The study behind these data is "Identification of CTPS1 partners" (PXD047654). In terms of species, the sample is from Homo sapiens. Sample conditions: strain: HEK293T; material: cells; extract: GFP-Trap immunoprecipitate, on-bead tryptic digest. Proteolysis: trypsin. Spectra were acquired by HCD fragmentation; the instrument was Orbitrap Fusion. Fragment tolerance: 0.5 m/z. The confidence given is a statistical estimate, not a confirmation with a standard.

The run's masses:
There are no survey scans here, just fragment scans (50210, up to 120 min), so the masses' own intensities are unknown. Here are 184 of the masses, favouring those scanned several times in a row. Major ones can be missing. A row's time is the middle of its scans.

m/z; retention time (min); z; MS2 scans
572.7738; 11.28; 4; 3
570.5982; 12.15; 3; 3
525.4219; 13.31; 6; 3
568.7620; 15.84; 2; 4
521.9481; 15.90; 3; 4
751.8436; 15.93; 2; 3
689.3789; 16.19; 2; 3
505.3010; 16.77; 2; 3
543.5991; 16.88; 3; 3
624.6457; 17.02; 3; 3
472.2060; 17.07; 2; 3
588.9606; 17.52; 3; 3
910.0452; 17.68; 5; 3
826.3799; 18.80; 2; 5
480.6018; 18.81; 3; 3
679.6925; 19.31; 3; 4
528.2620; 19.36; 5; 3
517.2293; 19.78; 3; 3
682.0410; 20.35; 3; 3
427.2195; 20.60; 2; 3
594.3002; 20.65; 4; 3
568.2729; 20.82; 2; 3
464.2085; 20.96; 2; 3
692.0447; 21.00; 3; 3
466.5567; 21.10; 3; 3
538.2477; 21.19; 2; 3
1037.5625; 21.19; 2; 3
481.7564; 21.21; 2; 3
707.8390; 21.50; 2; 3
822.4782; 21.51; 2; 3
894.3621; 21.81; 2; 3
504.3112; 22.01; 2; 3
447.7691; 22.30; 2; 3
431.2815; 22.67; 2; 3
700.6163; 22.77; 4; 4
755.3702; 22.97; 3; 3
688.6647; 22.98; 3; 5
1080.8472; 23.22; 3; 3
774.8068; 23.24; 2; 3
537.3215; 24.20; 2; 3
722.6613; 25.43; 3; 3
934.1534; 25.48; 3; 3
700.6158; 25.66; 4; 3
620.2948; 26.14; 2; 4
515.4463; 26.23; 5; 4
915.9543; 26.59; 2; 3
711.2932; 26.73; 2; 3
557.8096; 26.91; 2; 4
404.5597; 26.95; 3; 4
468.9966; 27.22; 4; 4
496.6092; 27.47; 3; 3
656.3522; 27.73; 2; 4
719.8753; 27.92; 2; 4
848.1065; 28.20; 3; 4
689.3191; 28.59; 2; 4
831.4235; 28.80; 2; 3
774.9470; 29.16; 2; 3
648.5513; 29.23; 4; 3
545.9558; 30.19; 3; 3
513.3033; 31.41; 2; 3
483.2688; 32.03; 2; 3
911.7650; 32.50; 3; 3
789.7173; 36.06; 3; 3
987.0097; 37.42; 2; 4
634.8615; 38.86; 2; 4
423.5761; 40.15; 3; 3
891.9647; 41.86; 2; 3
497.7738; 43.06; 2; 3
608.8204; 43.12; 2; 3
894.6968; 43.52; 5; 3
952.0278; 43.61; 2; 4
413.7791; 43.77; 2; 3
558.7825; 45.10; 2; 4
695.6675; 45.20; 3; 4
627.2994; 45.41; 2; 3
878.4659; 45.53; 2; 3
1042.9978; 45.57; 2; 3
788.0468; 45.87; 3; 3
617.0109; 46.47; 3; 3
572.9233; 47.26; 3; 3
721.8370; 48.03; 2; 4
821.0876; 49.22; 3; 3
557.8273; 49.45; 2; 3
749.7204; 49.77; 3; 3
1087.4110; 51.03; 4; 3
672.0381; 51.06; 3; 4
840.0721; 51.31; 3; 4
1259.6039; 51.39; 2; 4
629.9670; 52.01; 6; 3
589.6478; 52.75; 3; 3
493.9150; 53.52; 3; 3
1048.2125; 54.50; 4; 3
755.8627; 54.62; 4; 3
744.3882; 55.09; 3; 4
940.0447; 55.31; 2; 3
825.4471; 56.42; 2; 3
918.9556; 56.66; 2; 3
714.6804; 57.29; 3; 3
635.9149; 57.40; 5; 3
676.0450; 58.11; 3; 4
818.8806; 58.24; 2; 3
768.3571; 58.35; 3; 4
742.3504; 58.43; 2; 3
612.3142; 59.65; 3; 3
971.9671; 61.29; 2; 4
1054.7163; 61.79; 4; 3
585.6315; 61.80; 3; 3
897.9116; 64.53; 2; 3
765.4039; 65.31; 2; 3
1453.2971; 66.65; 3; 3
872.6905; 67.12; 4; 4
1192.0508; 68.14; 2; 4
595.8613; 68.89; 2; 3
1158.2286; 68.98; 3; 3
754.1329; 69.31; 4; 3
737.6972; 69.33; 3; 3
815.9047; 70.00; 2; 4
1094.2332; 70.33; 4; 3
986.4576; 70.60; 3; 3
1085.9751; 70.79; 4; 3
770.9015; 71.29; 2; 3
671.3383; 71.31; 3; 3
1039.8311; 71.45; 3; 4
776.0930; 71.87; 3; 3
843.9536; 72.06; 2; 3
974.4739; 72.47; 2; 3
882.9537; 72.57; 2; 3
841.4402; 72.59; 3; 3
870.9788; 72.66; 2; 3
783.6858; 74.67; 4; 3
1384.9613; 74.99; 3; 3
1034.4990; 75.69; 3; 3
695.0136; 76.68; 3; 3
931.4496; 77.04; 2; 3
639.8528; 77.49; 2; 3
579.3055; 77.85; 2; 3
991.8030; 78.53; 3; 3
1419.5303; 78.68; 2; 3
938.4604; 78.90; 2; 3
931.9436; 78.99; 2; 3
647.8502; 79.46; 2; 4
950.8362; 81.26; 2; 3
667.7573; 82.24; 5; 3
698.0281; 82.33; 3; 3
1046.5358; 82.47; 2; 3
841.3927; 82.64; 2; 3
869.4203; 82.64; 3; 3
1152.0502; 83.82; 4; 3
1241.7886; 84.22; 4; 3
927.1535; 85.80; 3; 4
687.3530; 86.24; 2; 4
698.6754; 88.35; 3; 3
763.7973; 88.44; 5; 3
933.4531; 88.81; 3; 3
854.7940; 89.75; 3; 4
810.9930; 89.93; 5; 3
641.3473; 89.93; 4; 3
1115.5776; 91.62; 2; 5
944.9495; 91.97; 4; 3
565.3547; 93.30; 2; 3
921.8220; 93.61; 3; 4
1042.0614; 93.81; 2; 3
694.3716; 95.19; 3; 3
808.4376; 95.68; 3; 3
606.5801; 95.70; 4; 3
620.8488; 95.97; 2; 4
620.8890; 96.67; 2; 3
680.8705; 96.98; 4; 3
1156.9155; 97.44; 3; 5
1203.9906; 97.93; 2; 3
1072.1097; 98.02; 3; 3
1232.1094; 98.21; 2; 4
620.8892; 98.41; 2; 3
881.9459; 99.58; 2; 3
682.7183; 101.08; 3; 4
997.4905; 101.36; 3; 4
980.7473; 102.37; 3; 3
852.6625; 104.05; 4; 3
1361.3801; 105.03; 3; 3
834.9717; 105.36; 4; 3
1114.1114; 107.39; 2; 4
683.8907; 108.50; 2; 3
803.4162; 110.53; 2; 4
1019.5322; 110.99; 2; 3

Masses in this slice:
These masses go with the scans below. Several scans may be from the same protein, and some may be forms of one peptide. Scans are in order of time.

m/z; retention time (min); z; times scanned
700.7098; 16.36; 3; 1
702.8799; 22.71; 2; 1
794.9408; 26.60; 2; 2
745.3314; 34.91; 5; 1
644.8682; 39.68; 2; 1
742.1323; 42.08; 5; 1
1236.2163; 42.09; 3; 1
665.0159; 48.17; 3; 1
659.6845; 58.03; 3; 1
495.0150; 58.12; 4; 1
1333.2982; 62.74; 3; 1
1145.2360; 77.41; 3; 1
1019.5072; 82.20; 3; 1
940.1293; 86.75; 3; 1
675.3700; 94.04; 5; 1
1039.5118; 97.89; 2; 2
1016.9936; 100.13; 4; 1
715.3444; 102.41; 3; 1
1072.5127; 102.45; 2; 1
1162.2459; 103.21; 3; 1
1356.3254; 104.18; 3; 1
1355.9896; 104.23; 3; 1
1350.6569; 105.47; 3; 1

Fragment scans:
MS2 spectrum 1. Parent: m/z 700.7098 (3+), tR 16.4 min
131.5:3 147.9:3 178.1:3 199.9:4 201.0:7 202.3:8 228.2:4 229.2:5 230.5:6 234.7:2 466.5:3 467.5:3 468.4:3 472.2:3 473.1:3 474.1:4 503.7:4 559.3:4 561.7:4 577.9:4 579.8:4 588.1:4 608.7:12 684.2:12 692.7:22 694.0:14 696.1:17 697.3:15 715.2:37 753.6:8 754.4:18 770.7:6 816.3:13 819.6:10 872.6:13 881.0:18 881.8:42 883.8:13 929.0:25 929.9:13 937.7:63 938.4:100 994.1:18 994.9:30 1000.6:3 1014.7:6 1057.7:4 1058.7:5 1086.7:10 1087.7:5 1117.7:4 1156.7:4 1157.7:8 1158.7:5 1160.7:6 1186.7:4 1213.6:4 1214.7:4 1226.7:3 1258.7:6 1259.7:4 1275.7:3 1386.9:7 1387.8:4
Candidate: LLLMSRNEEATKHLETSK
Match probability: 0.90
Source protein: RNA-binding protein FXR2 (FXR2, P51116)
Interpreted peaks: {"y5-H2O": 559.3, "y12^2 or b12^2": 694.0, "y6-NH3 or b6-NH3": 697.3, "y15^2": 881.0, "b15^2": 883.8, "y16-NH3^2 or y16-H2O^2": 929.0, "y16^2": 937.7, "y17^2": 994.1, "y9": 1014.7, "b9": 1086.7, "b9+i": 1087.7, "b10": 1157.7, "b10+i": 1158.7, "b11": 1258.7, "b11+i": 1259.7}

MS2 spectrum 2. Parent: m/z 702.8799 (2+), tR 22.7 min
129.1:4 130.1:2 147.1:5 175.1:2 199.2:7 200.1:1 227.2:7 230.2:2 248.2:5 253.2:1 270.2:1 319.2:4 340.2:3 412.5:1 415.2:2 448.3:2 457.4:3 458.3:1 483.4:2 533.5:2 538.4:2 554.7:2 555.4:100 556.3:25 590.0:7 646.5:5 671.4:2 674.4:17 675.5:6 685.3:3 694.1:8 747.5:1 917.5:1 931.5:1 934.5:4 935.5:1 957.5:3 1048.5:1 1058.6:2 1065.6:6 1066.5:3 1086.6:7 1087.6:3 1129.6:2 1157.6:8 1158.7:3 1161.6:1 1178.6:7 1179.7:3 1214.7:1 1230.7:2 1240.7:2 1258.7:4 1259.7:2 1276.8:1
Compared with scan 1, the neutral mass is about 695.36 Da lighter. Recurring here: that scan's b9, b10 and b11. Shifted by that mass, divided by the ion's charge: scan 1's y9 to 319.2 (y3 here), y16^2 to 590.0 (y10^2 here), y17^2 to 646.5 (y11^2 here).
Candidate: LLLMSRNEEATK
Match probability: 0.99
Source protein: RNA-binding protein FXR2 (FXR2, P51116)
Interpreted peaks: {"y1-H2O": 129.1, "y1": 147.1, "a2": 199.2, "b2": 227.2, "y2": 248.2, "y3": 319.2, "b3": 340.2, "y10^2": 590.0, "y11^2": 646.5, "y6-NH3": 674.4, "y6-NH3+i": 675.5, "parent-H2O^2": 694.1, "y8": 934.5, "y8+i": 935.5, "b8": 957.5, "y9": 1065.6, "y9+i": 1066.5, "b9": 1086.6, "b9+i": 1087.6, "b10": 1157.6, "b10+i": 1158.7, "y10": 1178.6, "y10+i": 1179.7, "b11-H2O": 1240.7, "b11": 1258.7, "b11+i": 1259.7}

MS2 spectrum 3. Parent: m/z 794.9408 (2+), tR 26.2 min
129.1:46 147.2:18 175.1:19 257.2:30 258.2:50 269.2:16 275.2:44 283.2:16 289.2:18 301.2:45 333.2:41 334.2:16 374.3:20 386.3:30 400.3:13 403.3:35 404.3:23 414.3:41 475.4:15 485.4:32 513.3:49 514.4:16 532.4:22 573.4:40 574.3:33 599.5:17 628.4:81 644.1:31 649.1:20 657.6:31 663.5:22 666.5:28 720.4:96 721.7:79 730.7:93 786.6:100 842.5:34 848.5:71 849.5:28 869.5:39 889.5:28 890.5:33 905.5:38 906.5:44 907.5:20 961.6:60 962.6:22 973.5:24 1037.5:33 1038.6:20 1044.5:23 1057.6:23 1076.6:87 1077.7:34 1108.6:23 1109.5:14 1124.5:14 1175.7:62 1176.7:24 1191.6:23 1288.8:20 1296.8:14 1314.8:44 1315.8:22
Candidate: KGDIVDIKGMGTVQK
Match probability: 0.99
Source protein: Large ribosomal subunit protein eL21 (RPL21, P46778)
Interpreted peaks: {"y1-H2O": 129.1, "y1": 147.2, "y2-H2O": 257.2, "y2": 275.2, "b3-H2O": 283.2, "b3": 301.2, "y3": 374.3, "a4": 386.3, "b4": 414.3, "y4": 475.4, "a5": 485.4, "b5": 513.3, "y5": 532.4, "b6": 628.4, "y6": 663.5, "y7": 720.4, "y8": 848.5, "y8+i": 849.5, "b8": 869.5, "y9": 961.6, "y9+i": 962.6, "b10": 1057.6, "y10": 1076.6, "y10+i": 1077.7, "y11": 1175.7, "y11+i": 1176.7, "y12": 1288.8, "b13-H2O": 1296.8, "b13": 1314.8, "b13+i": 1315.8}

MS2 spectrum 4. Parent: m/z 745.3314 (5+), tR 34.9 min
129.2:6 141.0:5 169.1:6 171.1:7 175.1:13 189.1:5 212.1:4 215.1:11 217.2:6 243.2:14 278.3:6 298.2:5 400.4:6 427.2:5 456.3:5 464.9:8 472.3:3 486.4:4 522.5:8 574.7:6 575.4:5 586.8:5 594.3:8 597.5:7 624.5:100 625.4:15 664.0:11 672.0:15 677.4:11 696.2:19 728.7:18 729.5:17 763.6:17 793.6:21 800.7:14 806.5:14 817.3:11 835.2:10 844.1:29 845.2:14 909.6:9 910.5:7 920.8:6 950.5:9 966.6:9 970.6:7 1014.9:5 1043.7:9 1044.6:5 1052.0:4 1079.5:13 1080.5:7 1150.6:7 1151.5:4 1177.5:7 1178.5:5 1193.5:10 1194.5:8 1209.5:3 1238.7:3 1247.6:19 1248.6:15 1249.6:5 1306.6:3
Candidate: TDEDRTVM[+15.9949]DGGLESDGPNMTENGLEDESRPQRR
Match probability: 0.99
Source protein: RNA-binding protein FXR2 (FXR2, P51116)
Interpreted peaks: {"y1": 175.1, "a2": 189.1, "b2": 217.2, "y7^2": 464.9, "y8^2": 522.5, "y9^2": 586.8, "b11^2": 597.5, "y11^2": 672.0, "y17^3": 677.4, "y18^3": 696.2, "y20^3": 763.6, "y13^2": 793.6, "y21^3": 806.5, "b7": 817.3, "y14^2 or y22^3": 844.1, "y15^2": 909.6, "y16^2": 966.6, "y18^2 or y8": 1043.7, "b9": 1079.5, "b9+i": 1080.5, "b11": 1193.5, "b11+i": 1194.5, "b12": 1306.6}

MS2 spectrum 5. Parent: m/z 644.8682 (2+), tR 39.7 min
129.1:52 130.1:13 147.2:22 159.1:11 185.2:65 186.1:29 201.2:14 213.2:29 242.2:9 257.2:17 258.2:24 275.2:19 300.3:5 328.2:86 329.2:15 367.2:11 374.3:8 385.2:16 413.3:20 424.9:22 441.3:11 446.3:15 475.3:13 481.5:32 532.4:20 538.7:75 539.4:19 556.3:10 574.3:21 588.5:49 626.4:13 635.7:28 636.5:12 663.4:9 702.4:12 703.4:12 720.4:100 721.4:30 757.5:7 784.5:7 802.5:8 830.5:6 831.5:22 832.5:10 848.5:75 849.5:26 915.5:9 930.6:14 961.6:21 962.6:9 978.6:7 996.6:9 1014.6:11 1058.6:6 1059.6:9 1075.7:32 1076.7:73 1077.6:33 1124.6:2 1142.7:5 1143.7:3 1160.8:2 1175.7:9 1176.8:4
Against scan 3, the neutral mass is about 300.15 Da lighter. Shared peaks include that scan's y4, y5, y6, y7, y8, y9, y10 and y11. Shifted by that mass: scan 3's b5 to 213.2 (b2 here), b6 to 328.2 (b3 here), b10 to 757.5 (b7 here), b13 to 1014.6 (b10 here).
Candidate: IVDIKGMGTVQK
Match probability: 0.99
Source protein: Large ribosomal subunit protein eL21 (RPL21, P46778)
Interpreted peaks: {"y1-H2O": 129.1, "y1": 147.2, "a2": 185.2, "b2": 213.2, "y2-H2O": 257.2, "y2-NH3": 258.2, "y2": 275.2, "a3": 300.3, "b3": 328.2, "y3": 374.3, "a4": 413.3, "y8^2": 424.9, "b4": 441.3, "y4": 475.3, "y9^2": 481.5, "y5": 532.4, "y10^2": 538.7, "y11^2": 588.5, "b6": 626.4, "y6": 663.4, "y7-H2O": 702.4, "y7-NH3": 703.4, "y7": 720.4, "y7+i": 721.4, "b7": 757.5, "y8-H2O": 830.5, "y8-NH3": 831.5, "y8-NH3+i": 832.5, "y8": 848.5, "y8+i": 849.5, "b9": 915.5, "y9": 961.6, "y9+i": 962.6, "b10-H2O": 996.6, "b10": 1014.6, "y10-H2O": 1058.6, "y10-NH3": 1059.6, "y10": 1076.7, "y10+i": 1077.6, "b11-H2O": 1124.6, "b11": 1142.7, "b11+i": 1143.7, "y11": 1175.7, "y11+i": 1176.8}

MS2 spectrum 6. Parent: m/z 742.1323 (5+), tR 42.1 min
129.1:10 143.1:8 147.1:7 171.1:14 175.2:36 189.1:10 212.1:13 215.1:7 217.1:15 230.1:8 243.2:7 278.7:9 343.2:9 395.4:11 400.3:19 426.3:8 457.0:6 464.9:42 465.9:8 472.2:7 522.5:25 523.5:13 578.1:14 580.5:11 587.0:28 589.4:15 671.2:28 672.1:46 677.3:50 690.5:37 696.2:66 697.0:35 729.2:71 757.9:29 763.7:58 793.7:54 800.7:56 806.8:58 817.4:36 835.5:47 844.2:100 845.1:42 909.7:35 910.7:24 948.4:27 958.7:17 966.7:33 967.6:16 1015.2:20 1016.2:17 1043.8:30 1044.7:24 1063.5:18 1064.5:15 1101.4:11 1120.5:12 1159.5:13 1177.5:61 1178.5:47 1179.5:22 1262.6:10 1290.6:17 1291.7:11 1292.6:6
Against scan 4, the neutral mass is about 16.00 Da lighter. Shared peaks include that scan's y11^2, y13^2, y15^2, y16^2, y17^3, y18^3, y20^3 and y21^3. Shifted by that mass: that scan's b9 to 1063.5, b11 to 1177.5, b12 to 1290.6.
Candidate: TDEDRTVMDGGLESDGPNMTENGLEDESRPQRR
Match probability: 0.99
Source protein: RNA-binding protein FXR2 (FXR2, P51116)
Interpreted peaks: {"y1": 175.2, "a2": 189.1, "b2": 217.1, "y3^2": 230.1, "y4^2": 278.7, "y6^2 or b7-H2O^2": 400.3, "y7^2": 464.9, "y8^2": 522.5, "y9^2": 587.0, "b11^2 or a5": 589.4, "y11^2": 672.1, "y17^3": 677.3, "y18^3": 696.2, "y12^2": 729.2, "y20^3": 763.7, "y13^2": 793.7, "y21^3": 806.8, "b7": 817.4, "y22^3 or y14^2": 844.2, "y15^2": 909.7, "b8": 948.4, "y16^2": 966.7, "y17^2": 1015.2, "y18^2": 1043.8, "b9": 1063.5, "b9+i": 1064.5, "y19^2": 1101.4, "b10": 1120.5, "b11-H2O": 1159.5, "b11": 1177.5, "b11+i": 1178.5, "a12": 1262.6, "b12": 1290.6, "b12+i": 1291.7}

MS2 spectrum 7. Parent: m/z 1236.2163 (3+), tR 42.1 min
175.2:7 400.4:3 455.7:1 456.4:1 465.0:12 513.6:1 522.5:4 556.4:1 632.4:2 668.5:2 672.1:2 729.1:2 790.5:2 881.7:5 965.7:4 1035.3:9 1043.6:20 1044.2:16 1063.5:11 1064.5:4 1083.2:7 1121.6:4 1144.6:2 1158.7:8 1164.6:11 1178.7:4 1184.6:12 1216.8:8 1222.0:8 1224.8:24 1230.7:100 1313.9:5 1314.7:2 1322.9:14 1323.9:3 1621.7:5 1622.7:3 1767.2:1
Same neutral mass as scan 6, in a different charge state and at about the same time. The peaks in common include that scan's b9, y1, y7^2, y8^2 and y12^2.
Candidate: TDEDRTVMDGGLESDGPNMTENGLEDESRPQRR
Match probability: 0.90
Source protein: RNA-binding protein FXR2 (FXR2, P51116)
Interpreted peaks: {"y1": 175.2, "y7^2": 465.0, "y8^2": 522.5, "y4": 556.4, "y12^2": 729.1, "y8 or y18^2": 1043.6, "b9": 1063.5, "b9+i": 1064.5, "y29^3": 1083.2, "y30^3": 1121.6, "y20^2": 1144.6, "y31^3": 1164.6, "y24-H2O^2": 1313.9, "y24^2": 1322.9, "b15": 1621.7, "b15+i": 1622.7}

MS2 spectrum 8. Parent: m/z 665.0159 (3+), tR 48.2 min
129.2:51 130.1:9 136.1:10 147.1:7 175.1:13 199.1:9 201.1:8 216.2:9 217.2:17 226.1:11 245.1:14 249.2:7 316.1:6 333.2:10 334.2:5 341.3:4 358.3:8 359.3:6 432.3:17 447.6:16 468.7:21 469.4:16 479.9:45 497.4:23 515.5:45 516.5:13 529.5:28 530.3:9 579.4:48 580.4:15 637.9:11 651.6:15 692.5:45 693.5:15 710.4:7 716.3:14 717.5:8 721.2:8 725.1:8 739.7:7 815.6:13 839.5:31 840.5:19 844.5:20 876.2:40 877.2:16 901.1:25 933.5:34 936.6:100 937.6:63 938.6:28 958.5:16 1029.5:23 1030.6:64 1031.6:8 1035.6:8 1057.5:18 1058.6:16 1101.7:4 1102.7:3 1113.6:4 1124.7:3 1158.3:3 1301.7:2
Candidate: KNPREEGM[+15.9949]VPFIFVGTR
Match probability: 0.99
Source protein: RNA-binding protein FXR2 (FXR2, P51116)
Interpreted peaks: {"y1": 175.1, "b2-NH3": 226.1, "y3-NH3": 316.1, "y3": 333.2, "y4": 432.3, "y8^2": 468.7, "b8^2": 479.9, "b9^2": 529.5, "y5": 579.4, "y5+i": 580.4, "b11^2": 651.6, "y6": 692.5, "y6+i": 693.5, "y7": 839.5, "y7+i": 840.5, "y15^2": 876.2, "b16-H2O^2": 901.1, "y16^2": 933.5, "y8": 936.6, "y8+i": 937.6, "b8": 958.5, "y9": 1035.6, "b9": 1057.5, "b11": 1301.7}

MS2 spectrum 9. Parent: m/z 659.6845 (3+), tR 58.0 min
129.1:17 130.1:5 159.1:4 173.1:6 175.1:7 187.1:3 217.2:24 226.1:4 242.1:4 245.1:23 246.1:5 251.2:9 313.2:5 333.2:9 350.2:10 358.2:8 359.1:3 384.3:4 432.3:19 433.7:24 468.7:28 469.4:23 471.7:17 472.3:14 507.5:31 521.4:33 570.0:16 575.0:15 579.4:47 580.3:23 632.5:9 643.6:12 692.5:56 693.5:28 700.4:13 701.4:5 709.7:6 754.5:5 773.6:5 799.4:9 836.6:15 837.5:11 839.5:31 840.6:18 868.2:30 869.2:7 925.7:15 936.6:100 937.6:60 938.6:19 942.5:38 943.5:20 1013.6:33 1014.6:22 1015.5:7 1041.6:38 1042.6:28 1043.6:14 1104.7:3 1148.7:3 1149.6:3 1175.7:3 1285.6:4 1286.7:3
Relative to scan 8, the neutral mass is about 15.99 Da lighter. Shared peaks include that scan's y1, y3, y4, y5, y6, y7, y8 and y8^2. Shifted by that mass, divided by the ion's charge: scan 8's b8 to 942.5, b8^2 to 471.7, b9 to 1041.6, b9^2 to 521.4, b11 to 1285.6.
Candidate: KNPREEGMVPFIFVGTR
Match probability: 0.99
Source protein: RNA-binding protein FXR2 (FXR2, P51116)
Interpreted peaks: {"y1": 175.1, "b2-NH3": 226.1, "b5^2": 313.2, "y3": 333.2, "y4": 432.3, "y8^2": 468.7, "b8^2": 471.7, "b9^2": 521.4, "b10^2": 570.0, "y10-H2O^2": 575.0, "y5": 579.4, "y5+i": 580.3, "b11^2": 643.6, "y6": 692.5, "y6+i": 693.5, "b12^2": 700.4, "b6": 754.5, "b13^2": 773.6, "y7": 839.5, "y7+i": 840.6, "y15^2": 868.2, "y8": 936.6, "y8+i": 937.6, "b8": 942.5, "b8+i": 943.5, "b9": 1041.6, "b9+i": 1042.6, "y10-H2O": 1148.7, "b11": 1285.6, "b11+i": 1286.7}

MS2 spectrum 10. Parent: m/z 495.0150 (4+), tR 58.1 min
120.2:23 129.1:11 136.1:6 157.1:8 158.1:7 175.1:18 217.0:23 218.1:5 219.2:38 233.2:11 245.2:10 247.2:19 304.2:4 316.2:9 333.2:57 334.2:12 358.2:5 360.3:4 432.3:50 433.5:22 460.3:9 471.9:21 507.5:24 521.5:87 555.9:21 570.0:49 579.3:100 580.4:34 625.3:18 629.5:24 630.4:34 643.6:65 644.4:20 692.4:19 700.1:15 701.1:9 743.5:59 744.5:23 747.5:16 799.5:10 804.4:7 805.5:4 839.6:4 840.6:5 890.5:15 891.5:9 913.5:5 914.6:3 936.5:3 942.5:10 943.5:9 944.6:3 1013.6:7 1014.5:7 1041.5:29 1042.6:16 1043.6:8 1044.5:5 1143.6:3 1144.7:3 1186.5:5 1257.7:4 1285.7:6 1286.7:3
Same neutral mass as scan 9, at another charge and at about the same time. Shared peaks include scan 9's b12^2, y1, y3, y4, y5, y6, y7 and y8.
Candidate: KNPREEGMVPFIFVGTR
Match probability: 0.99
Source protein: RNA-binding protein FXR2 (FXR2, P51116)
Interpreted peaks: {"imm F": 120.2, "y1-H2O": 157.1, "y1": 175.1, "y3-NH3": 316.2, "y3": 333.2, "y4": 432.3, "b8^2": 471.9, "b9^2": 521.5, "b10^2": 570.0, "y5": 579.3, "y5+i": 580.4, "b5": 625.3, "b11^2": 643.6, "y6": 692.4, "b12^2": 700.1, "y7": 839.6, "y8": 936.5, "b8": 942.5, "b9": 1041.5, "b9+i": 1042.6, "b11": 1285.7, "b11+i": 1286.7}

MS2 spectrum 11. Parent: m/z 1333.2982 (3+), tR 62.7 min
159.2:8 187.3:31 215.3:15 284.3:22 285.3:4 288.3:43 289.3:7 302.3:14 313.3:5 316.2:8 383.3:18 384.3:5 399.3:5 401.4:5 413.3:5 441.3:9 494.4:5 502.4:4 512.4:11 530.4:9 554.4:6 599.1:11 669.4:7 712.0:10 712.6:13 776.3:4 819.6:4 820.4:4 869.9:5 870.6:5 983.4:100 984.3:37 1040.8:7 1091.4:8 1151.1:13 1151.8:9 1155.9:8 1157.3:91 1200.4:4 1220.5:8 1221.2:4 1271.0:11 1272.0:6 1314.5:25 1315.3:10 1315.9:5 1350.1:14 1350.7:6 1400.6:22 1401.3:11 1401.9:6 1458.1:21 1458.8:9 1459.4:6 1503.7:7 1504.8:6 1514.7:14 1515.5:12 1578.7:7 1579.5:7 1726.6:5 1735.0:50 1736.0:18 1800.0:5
Candidate: TLSVEPSQQLDTASTEETDPETSQPEPN[+0.9840]RPSELDLR
Match probability: 0.65
Alternative assignments: TLSVEPSQQLDTASTEETDPETSQ[+0.9840]PEPNRPSELDLR (confidence 0.25)
Source protein: Gem-associated protein 5 (GEMIN5, Q8TEQ6)
Interpreted peaks (best match): {"a2": 187.3, "b2": 215.3, "b3-H2O": 284.3, "y2": 288.3, "b3": 302.3, "b4-H2O": 383.3, "b4-H2O+i": 384.3, "b4": 401.4, "a5": 502.4, "b5-H2O": 512.4, "b5": 530.4, "y12^2": 712.6, "y15^2": 870.6, "y17^2": 983.4, "y31-H2O^3": 1151.1, "y20^2": 1155.9, "y31^3": 1157.3, "y21^2": 1220.5, "y22^2": 1271.0, "y23^2": 1314.5, "y24^2": 1350.1, "y25^2": 1400.6, "y26^2": 1458.1, "y27^2": 1514.7, "y28^2": 1578.7, "y31^2": 1735.0}

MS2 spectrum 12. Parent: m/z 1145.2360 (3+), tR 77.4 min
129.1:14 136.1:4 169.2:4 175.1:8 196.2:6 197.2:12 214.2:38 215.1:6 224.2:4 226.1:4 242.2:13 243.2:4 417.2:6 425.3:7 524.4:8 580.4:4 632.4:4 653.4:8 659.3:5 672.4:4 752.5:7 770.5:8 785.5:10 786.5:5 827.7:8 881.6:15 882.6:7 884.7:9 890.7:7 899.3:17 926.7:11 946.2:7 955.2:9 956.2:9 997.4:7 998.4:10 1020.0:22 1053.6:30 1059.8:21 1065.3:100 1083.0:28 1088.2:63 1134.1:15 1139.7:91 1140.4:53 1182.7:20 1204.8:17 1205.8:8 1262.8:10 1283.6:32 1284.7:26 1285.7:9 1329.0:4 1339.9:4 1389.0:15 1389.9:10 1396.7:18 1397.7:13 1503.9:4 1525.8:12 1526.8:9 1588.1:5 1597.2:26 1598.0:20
Candidate: QIPFGDVRLPPPADYNKEITEGDEVEVYSR
Match probability: 0.99
Source protein: RNA-binding protein FXR2 (FXR2, P51116)
Interpreted peaks: {"imm Y": 136.1, "y1": 175.1, "a2": 214.2, "b2-H2O": 224.2, "b2": 242.2, "y3": 425.3, "y4": 524.4, "y5": 653.4, "y6": 752.5, "y14^2": 827.7, "y7": 881.6, "y7+i": 882.6, "y15^2": 884.7, "b17-H2O^2": 946.2, "b17^2": 955.2, "b18^2": 1020.0, "y9": 1053.6, "y28^3": 1065.3, "parent-H2O^3": 1139.7, "y10": 1182.7, "y21^2": 1204.8, "y11": 1283.6, "y11+i": 1284.7, "y24^2": 1389.0, "y12": 1396.7, "y12+i": 1397.7, "b14": 1503.9, "y13": 1525.8, "y13+i": 1526.8, "y28^2": 1597.2}

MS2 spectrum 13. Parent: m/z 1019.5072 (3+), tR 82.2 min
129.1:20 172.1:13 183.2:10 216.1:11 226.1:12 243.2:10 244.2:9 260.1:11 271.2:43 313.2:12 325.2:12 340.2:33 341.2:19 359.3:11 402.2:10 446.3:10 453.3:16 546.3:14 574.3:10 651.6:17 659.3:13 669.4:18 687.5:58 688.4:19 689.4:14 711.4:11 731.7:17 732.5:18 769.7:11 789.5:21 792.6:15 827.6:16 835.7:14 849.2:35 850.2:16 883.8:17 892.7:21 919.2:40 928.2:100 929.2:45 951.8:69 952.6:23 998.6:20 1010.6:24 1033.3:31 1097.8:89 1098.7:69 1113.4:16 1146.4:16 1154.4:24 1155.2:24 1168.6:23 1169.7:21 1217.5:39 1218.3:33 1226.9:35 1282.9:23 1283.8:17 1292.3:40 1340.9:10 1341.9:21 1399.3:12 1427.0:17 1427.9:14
Candidate: GDSVSKLPKGPSEN[+0.9840]GELSAPLELGSMVNGVS
Match probability: 0.80
Source protein: RNA-binding protein FXR2 (FXR2, P51116), if the peptide is right
Interpreted peaks: {"b3": 260.1, "b4": 359.3, "b5": 446.3, "a6": 546.3, "b6": 574.3, "b20^3": 651.6, "b7-H2O": 669.4, "b7": 687.5, "b7+i": 688.4, "b16^2": 792.6, "b17^2": 849.2, "b18^2": 892.7, "b19-H2O^2": 919.2, "b19^2": 928.2, "b29^3": 951.8, "b21^2": 1033.3, "b22^2": 1097.8, "b23^2": 1154.4, "b26-H2O^2 or b13": 1282.9, "y28^2": 1399.3, "b29^2": 1427.0}

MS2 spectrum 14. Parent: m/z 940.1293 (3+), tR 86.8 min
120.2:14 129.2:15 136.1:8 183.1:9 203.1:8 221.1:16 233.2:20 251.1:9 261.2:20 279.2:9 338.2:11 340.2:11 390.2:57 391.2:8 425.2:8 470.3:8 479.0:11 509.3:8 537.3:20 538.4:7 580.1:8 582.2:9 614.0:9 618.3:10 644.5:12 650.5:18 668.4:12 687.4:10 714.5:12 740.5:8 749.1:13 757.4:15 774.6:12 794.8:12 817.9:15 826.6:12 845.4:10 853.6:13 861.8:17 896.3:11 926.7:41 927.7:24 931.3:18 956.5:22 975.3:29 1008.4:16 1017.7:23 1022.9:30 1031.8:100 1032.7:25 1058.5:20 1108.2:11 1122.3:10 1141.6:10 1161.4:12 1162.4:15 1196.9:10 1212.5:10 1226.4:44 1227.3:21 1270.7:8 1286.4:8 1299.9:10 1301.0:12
Candidate: EAHFVRTN[+0.9840]GKEPELLEPIPYEFMA
Match probability: 0.90
Source protein: Large ribosomal subunit protein eL21 (RPL21, P46778)
Interpreted peaks: {"imm F": 120.2, "imm Y": 136.1, "b2-H2O": 183.1, "y2-H2O": 203.1, "y2": 221.1, "b3": 338.2, "b8^2": 479.0, "b16^3": 618.3, "b17^3": 650.5, "b6": 740.5, "b13^2": 749.1, "y6": 757.4, "b21^3": 817.9, "b16^2": 926.7, "b8": 956.5, "b17^2": 975.3, "b18-H2O^2": 1022.9, "b18^2": 1031.8, "b10": 1141.6, "b21^2": 1226.4, "b11": 1270.7, "b22^2": 1299.9}

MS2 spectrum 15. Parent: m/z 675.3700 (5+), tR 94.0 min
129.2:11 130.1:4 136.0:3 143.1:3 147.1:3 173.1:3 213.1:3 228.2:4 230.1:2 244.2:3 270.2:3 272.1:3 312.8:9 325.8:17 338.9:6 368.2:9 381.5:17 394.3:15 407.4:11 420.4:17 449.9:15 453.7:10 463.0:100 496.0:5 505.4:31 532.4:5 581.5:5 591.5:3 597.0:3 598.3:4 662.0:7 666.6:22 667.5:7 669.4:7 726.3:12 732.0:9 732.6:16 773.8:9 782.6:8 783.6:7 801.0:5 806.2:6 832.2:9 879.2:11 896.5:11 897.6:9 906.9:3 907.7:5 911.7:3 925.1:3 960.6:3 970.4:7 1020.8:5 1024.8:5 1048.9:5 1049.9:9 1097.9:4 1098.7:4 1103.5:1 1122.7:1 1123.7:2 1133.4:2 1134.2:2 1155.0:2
Candidate: INNVIDNLIVAPGTFEVQIEEVRQVGSYKK
Match probability: 0.99
Source protein: Interleukin enhancer-binding factor 2 (ILF2, Q12905)
Interpreted peaks: {"y1-H2O": 129.2, "imm Y": 136.0, "y1": 147.1, "b2": 228.2, "y3-H2O": 420.4, "b9^2": 505.4, "y11^2": 662.0, "b6": 669.4, "y13^2 or b15-H2O^2": 782.6, "y14^2": 832.2, "b8 or y15^2": 896.5, "y16^2": 970.4, "y17^2": 1020.8, "y19^2": 1097.9, "y20^2": 1133.4}

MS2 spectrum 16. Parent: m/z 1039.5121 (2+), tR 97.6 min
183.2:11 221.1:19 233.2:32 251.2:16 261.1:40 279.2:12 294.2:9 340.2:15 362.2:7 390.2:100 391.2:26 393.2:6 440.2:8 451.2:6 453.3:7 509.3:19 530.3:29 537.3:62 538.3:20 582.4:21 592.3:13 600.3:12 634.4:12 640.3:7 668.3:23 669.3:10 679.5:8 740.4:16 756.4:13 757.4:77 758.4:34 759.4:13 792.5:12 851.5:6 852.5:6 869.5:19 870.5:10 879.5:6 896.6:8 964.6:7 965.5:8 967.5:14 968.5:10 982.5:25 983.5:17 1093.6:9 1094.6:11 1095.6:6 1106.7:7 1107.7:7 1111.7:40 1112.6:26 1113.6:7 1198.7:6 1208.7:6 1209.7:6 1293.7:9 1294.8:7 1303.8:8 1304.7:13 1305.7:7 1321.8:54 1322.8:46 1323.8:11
Against scan 14, this peptide measures about 740.36 Da lighter. Shared peaks include that scan's y2 and y6. Shifted by that mass: scan 14's b11 to 530.3 (b5 here).
Candidate: TNGKEPELLEPIPYEFMA
Match probability: 0.90
Source protein: Large ribosomal subunit protein eL21 (RPL21, P46778)
Interpreted peaks: {"y2": 221.1, "b5": 530.3, "y6-NH3": 740.4, "b7": 756.4, "y6": 757.4, "y6+i": 758.4, "b8-H2O": 851.5, "b8": 869.5, "y7": 870.5, "b9-H2O": 964.6, "b9-NH3": 965.5, "y8": 967.5, "y8+i": 968.5, "b9": 982.5, "b9+i": 983.5, "b10-H2O": 1093.6, "b10-NH3": 1094.6, "b10-NH3+i": 1095.6, "b10": 1111.7, "b10+i": 1112.6, "b11": 1208.7, "a12": 1293.7, "b12-H2O": 1303.8, "b12-NH3 or y11-H2O": 1304.7, "b12": 1321.8, "y11": 1322.8, "y11+i": 1323.8}

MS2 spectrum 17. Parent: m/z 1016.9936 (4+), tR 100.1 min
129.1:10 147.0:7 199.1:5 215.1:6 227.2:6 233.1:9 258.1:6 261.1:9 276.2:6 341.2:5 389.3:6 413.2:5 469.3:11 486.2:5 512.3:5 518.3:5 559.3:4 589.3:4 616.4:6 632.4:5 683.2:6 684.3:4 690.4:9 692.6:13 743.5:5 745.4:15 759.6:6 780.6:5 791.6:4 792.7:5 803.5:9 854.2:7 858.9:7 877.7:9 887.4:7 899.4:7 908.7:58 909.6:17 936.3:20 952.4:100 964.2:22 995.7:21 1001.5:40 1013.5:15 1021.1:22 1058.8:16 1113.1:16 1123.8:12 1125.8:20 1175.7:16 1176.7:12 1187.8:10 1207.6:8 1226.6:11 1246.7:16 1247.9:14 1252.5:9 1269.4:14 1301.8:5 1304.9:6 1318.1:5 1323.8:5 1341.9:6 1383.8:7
Candidate: MEPENKYLPELM[+15.9949]AEKDSLDPSFTHAMQLLTAEIEK
Match probability: 0.70
Alternative assignments: M[+15.9949]EPENKYLPELMAEKDSLDPSFTHAMQLLTAEIEK (confidence 0.25)
Source protein: KH domain-containing, RNA-binding, signal transduction-associated protein 1 (KHDRBS1, Q07666)
Interpreted peaks (best match): {"y1-H2O": 129.1, "y1": 147.0, "a2": 233.1, "y2-H2O": 258.1, "b2": 261.1, "y2": 276.2, "y3": 389.3, "y4": 518.3, "y5": 589.3, "b10^2": 616.4, "y6": 690.4, "y12^2": 692.6, "y7": 803.5, "y23^3": 858.9, "y16^2": 908.7, "b25^3": 964.2, "y18-H2O^2": 1013.5, "y27^3": 1021.1, "y28^3": 1058.8, "y29^3": 1113.1, "y20^2": 1123.8, "b19^2": 1125.8, "y10": 1175.7, "y10+i": 1176.7, "y21^2": 1187.8, "b32^3": 1226.6, "y11": 1246.7, "y22^2": 1252.5, "b23^2": 1341.9, "y12": 1383.8}

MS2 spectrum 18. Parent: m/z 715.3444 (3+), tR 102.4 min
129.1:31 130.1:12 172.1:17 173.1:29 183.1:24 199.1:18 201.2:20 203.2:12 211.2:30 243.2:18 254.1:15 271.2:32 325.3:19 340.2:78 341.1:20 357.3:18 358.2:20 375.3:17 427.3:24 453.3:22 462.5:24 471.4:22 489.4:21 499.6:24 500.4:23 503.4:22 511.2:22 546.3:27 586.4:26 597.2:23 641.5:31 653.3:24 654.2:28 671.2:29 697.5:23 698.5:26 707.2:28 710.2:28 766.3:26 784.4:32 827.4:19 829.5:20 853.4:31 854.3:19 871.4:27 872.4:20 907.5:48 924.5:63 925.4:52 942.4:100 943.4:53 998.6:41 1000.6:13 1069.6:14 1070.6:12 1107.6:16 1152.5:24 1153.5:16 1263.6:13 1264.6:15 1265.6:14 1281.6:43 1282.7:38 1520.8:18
Candidate: GPSENGELSAPLELGSMVNGVS
Match probability: 0.90
Source protein: RNA-binding protein FXR2 (FXR2, P51116)
Interpreted peaks: {"b5^2": 243.2, "y4-H2O": 358.2, "b11-H2O^2": 511.2, "b13^2": 641.5, "b7-H2O": 653.3, "b7-NH3": 654.2, "b7": 671.2, "b8-H2O": 766.3, "b8": 784.4, "b9-H2O": 853.4, "b9": 871.4, "b10-H2O": 924.5, "b10": 942.4, "b10+i": 943.4, "b12": 1152.5, "b12+i": 1153.5, "b13-H2O": 1263.6, "b13-NH3": 1264.6, "b13-NH3+i": 1265.6, "b13": 1281.6, "b13+i": 1282.7, "b16-H2O": 1520.8}

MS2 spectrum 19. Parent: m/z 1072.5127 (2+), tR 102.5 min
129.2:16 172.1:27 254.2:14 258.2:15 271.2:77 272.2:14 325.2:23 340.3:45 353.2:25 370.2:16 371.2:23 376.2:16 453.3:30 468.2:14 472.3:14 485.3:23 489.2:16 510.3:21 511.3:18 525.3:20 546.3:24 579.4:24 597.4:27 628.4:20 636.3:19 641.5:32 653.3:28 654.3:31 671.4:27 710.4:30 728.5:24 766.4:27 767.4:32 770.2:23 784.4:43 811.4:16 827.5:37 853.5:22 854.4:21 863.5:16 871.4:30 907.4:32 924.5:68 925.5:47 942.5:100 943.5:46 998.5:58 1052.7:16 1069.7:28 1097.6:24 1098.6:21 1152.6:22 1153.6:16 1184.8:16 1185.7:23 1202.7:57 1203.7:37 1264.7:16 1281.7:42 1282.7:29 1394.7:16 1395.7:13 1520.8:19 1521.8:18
The same neutral mass as scan 18, at another charge and at about the same time. Shared peaks include scan 18's b7, b8, b9, b10, b12 and b13.
Candidate: GPSENGELSAPLELGSMVNGVS
Match probability: 0.90
Source protein: RNA-binding protein FXR2 (FXR2, P51116)
Interpreted peaks: {"b4-H2O": 353.2, "b4": 371.2, "y4": 376.2, "b5-NH3": 468.2, "b5": 485.3, "b6-NH3": 525.3, "b7-H2O": 653.3, "b7-NH3": 654.3, "b7": 671.4, "b8-H2O": 766.4, "b8-NH3": 767.4, "b8": 784.4, "b9-H2O": 853.5, "y9": 863.5, "b9": 871.4, "b10-H2O": 924.5, "b10-H2O+i": 925.5, "b10": 942.5, "b10+i": 943.5, "b12": 1152.6, "b12+i": 1153.6, "y12-NH3": 1185.7, "y12": 1202.7, "y12+i": 1203.7, "b13-NH3": 1264.7, "b13": 1281.7, "b13+i": 1282.7, "b14": 1394.7, "b14+i": 1395.7, "b16-H2O": 1520.8}

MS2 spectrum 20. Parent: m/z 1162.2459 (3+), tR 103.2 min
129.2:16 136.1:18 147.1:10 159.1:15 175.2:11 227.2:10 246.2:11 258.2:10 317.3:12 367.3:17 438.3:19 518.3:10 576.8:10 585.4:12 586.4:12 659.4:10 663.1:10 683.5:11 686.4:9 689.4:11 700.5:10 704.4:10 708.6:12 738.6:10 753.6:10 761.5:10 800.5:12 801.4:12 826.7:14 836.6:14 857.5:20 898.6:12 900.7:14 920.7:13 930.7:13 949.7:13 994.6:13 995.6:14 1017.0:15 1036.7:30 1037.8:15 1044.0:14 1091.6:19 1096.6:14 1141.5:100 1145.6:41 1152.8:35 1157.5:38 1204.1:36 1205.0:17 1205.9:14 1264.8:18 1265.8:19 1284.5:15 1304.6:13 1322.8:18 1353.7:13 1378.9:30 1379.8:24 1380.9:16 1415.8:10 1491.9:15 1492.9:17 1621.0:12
Candidate: [-17.0265]-QLAAAFQEEFTVREDLM[+15.9949]GLAIGTHGANIQQAR
Match probability: 0.90
Source protein: RNA-binding protein FXR2 (FXR2, P51116)
Interpreted peaks: {"y1": 175.2, "y2": 246.2, "b4": 367.3, "b5": 438.3, "b6": 585.4, "y7": 800.5, "y8": 857.5, "y9": 994.6, "y11": 1152.8, "y12": 1265.8, "b26^2": 1378.9}

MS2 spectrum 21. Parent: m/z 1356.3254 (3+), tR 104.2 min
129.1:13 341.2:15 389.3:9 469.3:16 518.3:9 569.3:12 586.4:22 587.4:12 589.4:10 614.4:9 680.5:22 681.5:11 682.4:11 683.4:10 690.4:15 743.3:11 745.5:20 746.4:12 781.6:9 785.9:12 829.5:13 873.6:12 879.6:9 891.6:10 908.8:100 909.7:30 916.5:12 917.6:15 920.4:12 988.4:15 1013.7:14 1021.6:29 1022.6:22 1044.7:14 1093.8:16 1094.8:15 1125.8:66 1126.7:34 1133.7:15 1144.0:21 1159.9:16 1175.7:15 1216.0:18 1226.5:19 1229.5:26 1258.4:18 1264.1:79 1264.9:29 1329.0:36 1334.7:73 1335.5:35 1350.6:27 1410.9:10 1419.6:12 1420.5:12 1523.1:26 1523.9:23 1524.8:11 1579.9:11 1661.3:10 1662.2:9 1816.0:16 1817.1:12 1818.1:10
Candidate: M[+15.9949]EPENKYLPELMAEKDSLDPSFTHAMQLLTAEIEK as its M+2 isotope
Match probability: 0.85
Source protein: KH domain-containing, RNA-binding, signal transduction-associated protein 1 (KHDRBS1, Q07666)
Interpreted peaks: {"y3": 389.3, "y4": 518.3, "y5": 589.4, "y6": 690.4, "b6": 745.5, "b6+i": 746.4, "y16^2 or b7": 908.8, "y8": 916.5, "y18-H2O^2": 1013.7, "b8": 1021.6, "y9": 1044.7, "b19^2": 1125.8, "b30^3": 1159.9, "y10": 1175.7, "b32^3": 1226.5, "y33^3 or b33^3": 1264.1, "y27^2": 1523.1, "y16": 1816.0, "y16+i": 1817.1}

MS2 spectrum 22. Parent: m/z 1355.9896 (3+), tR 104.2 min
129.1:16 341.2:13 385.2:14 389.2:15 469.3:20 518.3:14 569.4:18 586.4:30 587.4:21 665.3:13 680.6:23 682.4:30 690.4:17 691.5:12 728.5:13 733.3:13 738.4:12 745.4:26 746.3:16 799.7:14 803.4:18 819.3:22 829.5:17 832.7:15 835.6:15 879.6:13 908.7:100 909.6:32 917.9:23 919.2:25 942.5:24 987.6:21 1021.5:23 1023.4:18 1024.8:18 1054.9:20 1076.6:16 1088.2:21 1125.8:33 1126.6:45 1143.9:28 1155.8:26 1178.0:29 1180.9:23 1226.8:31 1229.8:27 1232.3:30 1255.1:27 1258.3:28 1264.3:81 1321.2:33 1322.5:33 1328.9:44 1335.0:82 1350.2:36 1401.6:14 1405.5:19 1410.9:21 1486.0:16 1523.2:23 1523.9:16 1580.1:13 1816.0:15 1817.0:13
Candidate: M[+15.9949]EPENKYLPELMAEKDSLDPSFTHAMQLLTAEIEK as its M+1 isotope
Match probability: 0.75
Alternative assignments: M[+15.9949]EPENKYLPELMAEKDSLDPSFTHAMQ[+0.9840]LLTAEIEK (confidence 0.10)
Source protein: KH domain-containing, RNA-binding, signal transduction-associated protein 1 (KHDRBS1, Q07666)
Interpreted peaks (best match): {"y1-H2O": 129.1, "y3": 389.2, "y4": 518.3, "y18^3": 682.4, "y6": 690.4, "b6": 745.4, "b6+i": 746.3, "y7": 803.4, "y16^2": 908.7, "b8": 1021.5, "b19^2": 1125.8, "y27^2": 1523.2, "y16": 1816.0, "y16+i": 1817.0}

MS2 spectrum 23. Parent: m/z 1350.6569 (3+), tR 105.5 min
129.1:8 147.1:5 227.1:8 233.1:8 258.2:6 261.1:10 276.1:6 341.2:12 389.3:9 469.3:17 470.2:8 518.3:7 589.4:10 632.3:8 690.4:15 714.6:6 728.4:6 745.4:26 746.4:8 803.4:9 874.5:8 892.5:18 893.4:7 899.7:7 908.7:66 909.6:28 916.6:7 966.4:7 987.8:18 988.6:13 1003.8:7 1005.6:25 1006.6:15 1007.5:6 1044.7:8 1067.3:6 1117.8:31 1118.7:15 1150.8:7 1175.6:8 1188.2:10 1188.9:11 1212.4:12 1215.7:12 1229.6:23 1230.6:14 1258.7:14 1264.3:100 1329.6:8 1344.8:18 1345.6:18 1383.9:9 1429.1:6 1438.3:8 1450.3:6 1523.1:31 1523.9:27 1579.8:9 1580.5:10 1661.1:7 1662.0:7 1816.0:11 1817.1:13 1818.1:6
Candidate: unidentified

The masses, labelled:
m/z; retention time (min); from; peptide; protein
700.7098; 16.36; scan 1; LLLMSRNEEATKHLETSK; FXR2
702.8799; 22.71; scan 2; LLLMSRNEEATK; FXR2
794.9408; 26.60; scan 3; KGDIVDIKGMGTVQK; RPL21
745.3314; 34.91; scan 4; TDEDRTVM[+15.9949]DGGLESDGPNMTENGLEDESRPQRR; FXR2
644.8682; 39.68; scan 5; IVDIKGMGTVQK; RPL21
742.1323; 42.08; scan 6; TDEDRTVMDGGLESDGPNMTENGLEDESRPQRR; FXR2
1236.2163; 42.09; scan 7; TDEDRTVMDGGLESDGPNMTENGLEDESRPQRR; FXR2
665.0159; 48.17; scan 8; KNPREEGM[+15.9949]VPFIFVGTR; FXR2
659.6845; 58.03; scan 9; KNPREEGMVPFIFVGTR; FXR2
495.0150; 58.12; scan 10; KNPREEGMVPFIFVGTR; FXR2
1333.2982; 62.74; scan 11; TLSVEPSQQLDTASTEETDPETSQPEPN[+0.9840]RPSELDLR (site uncertain); GEMIN5
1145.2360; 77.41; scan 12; QIPFGDVRLPPPADYNKEITEGDEVEVYSR; FXR2
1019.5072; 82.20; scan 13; GDSVSKLPKGPSEN[+0.9840]GELSAPLELGSMVNGVS (uncertain); FXR2, if the peptide is right
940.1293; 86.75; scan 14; EAHFVRTN[+0.9840]GKEPELLEPIPYEFMA; RPL21
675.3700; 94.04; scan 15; INNVIDNLIVAPGTFEVQIEEVRQVGSYKK; ILF2
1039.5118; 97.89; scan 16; TNGKEPELLEPIPYEFMA; RPL21
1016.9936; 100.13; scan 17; MEPENKYLPELM[+15.9949]AEKDSLDPSFTHAMQLLTAEIEK (site uncertain); KHDRBS1
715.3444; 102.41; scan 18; GPSENGELSAPLELGSMVNGVS; FXR2
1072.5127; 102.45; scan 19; GPSENGELSAPLELGSMVNGVS; FXR2
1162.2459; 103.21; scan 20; [-17.0265]-QLAAAFQEEFTVREDLM[+15.9949]GLAIGTHGANIQQAR; FXR2
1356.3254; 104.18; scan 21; M[+15.9949]EPENKYLPELMAEKDSLDPSFTHAMQLLTAEIEK as its M+2 isotope; KHDRBS1
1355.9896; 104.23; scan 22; M[+15.9949]EPENKYLPELMAEKDSLDPSFTHAMQLLTAEIEK as its M+1 isotope (uncertain); KHDRBS1
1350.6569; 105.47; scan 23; unlabelled; -

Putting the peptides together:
- Scans 1, 2, 4, 6, 7, 8, 9, 10, 12, 18, 19 and 20: 7 peptides of RNA-binding protein FXR2 (FXR2, P51116). These scans cover residues 51-80, 206-255, 335-351, 553-585 and 652-673 of its 673 residues. Scan 13 may belong here too.
- Scans 3, 5, 14 and 16: 4 peptides of Large ribosomal subunit protein eL21 (RPL21, P46778). These scans cover residues 36-50 and 137-160 of its 160 residues.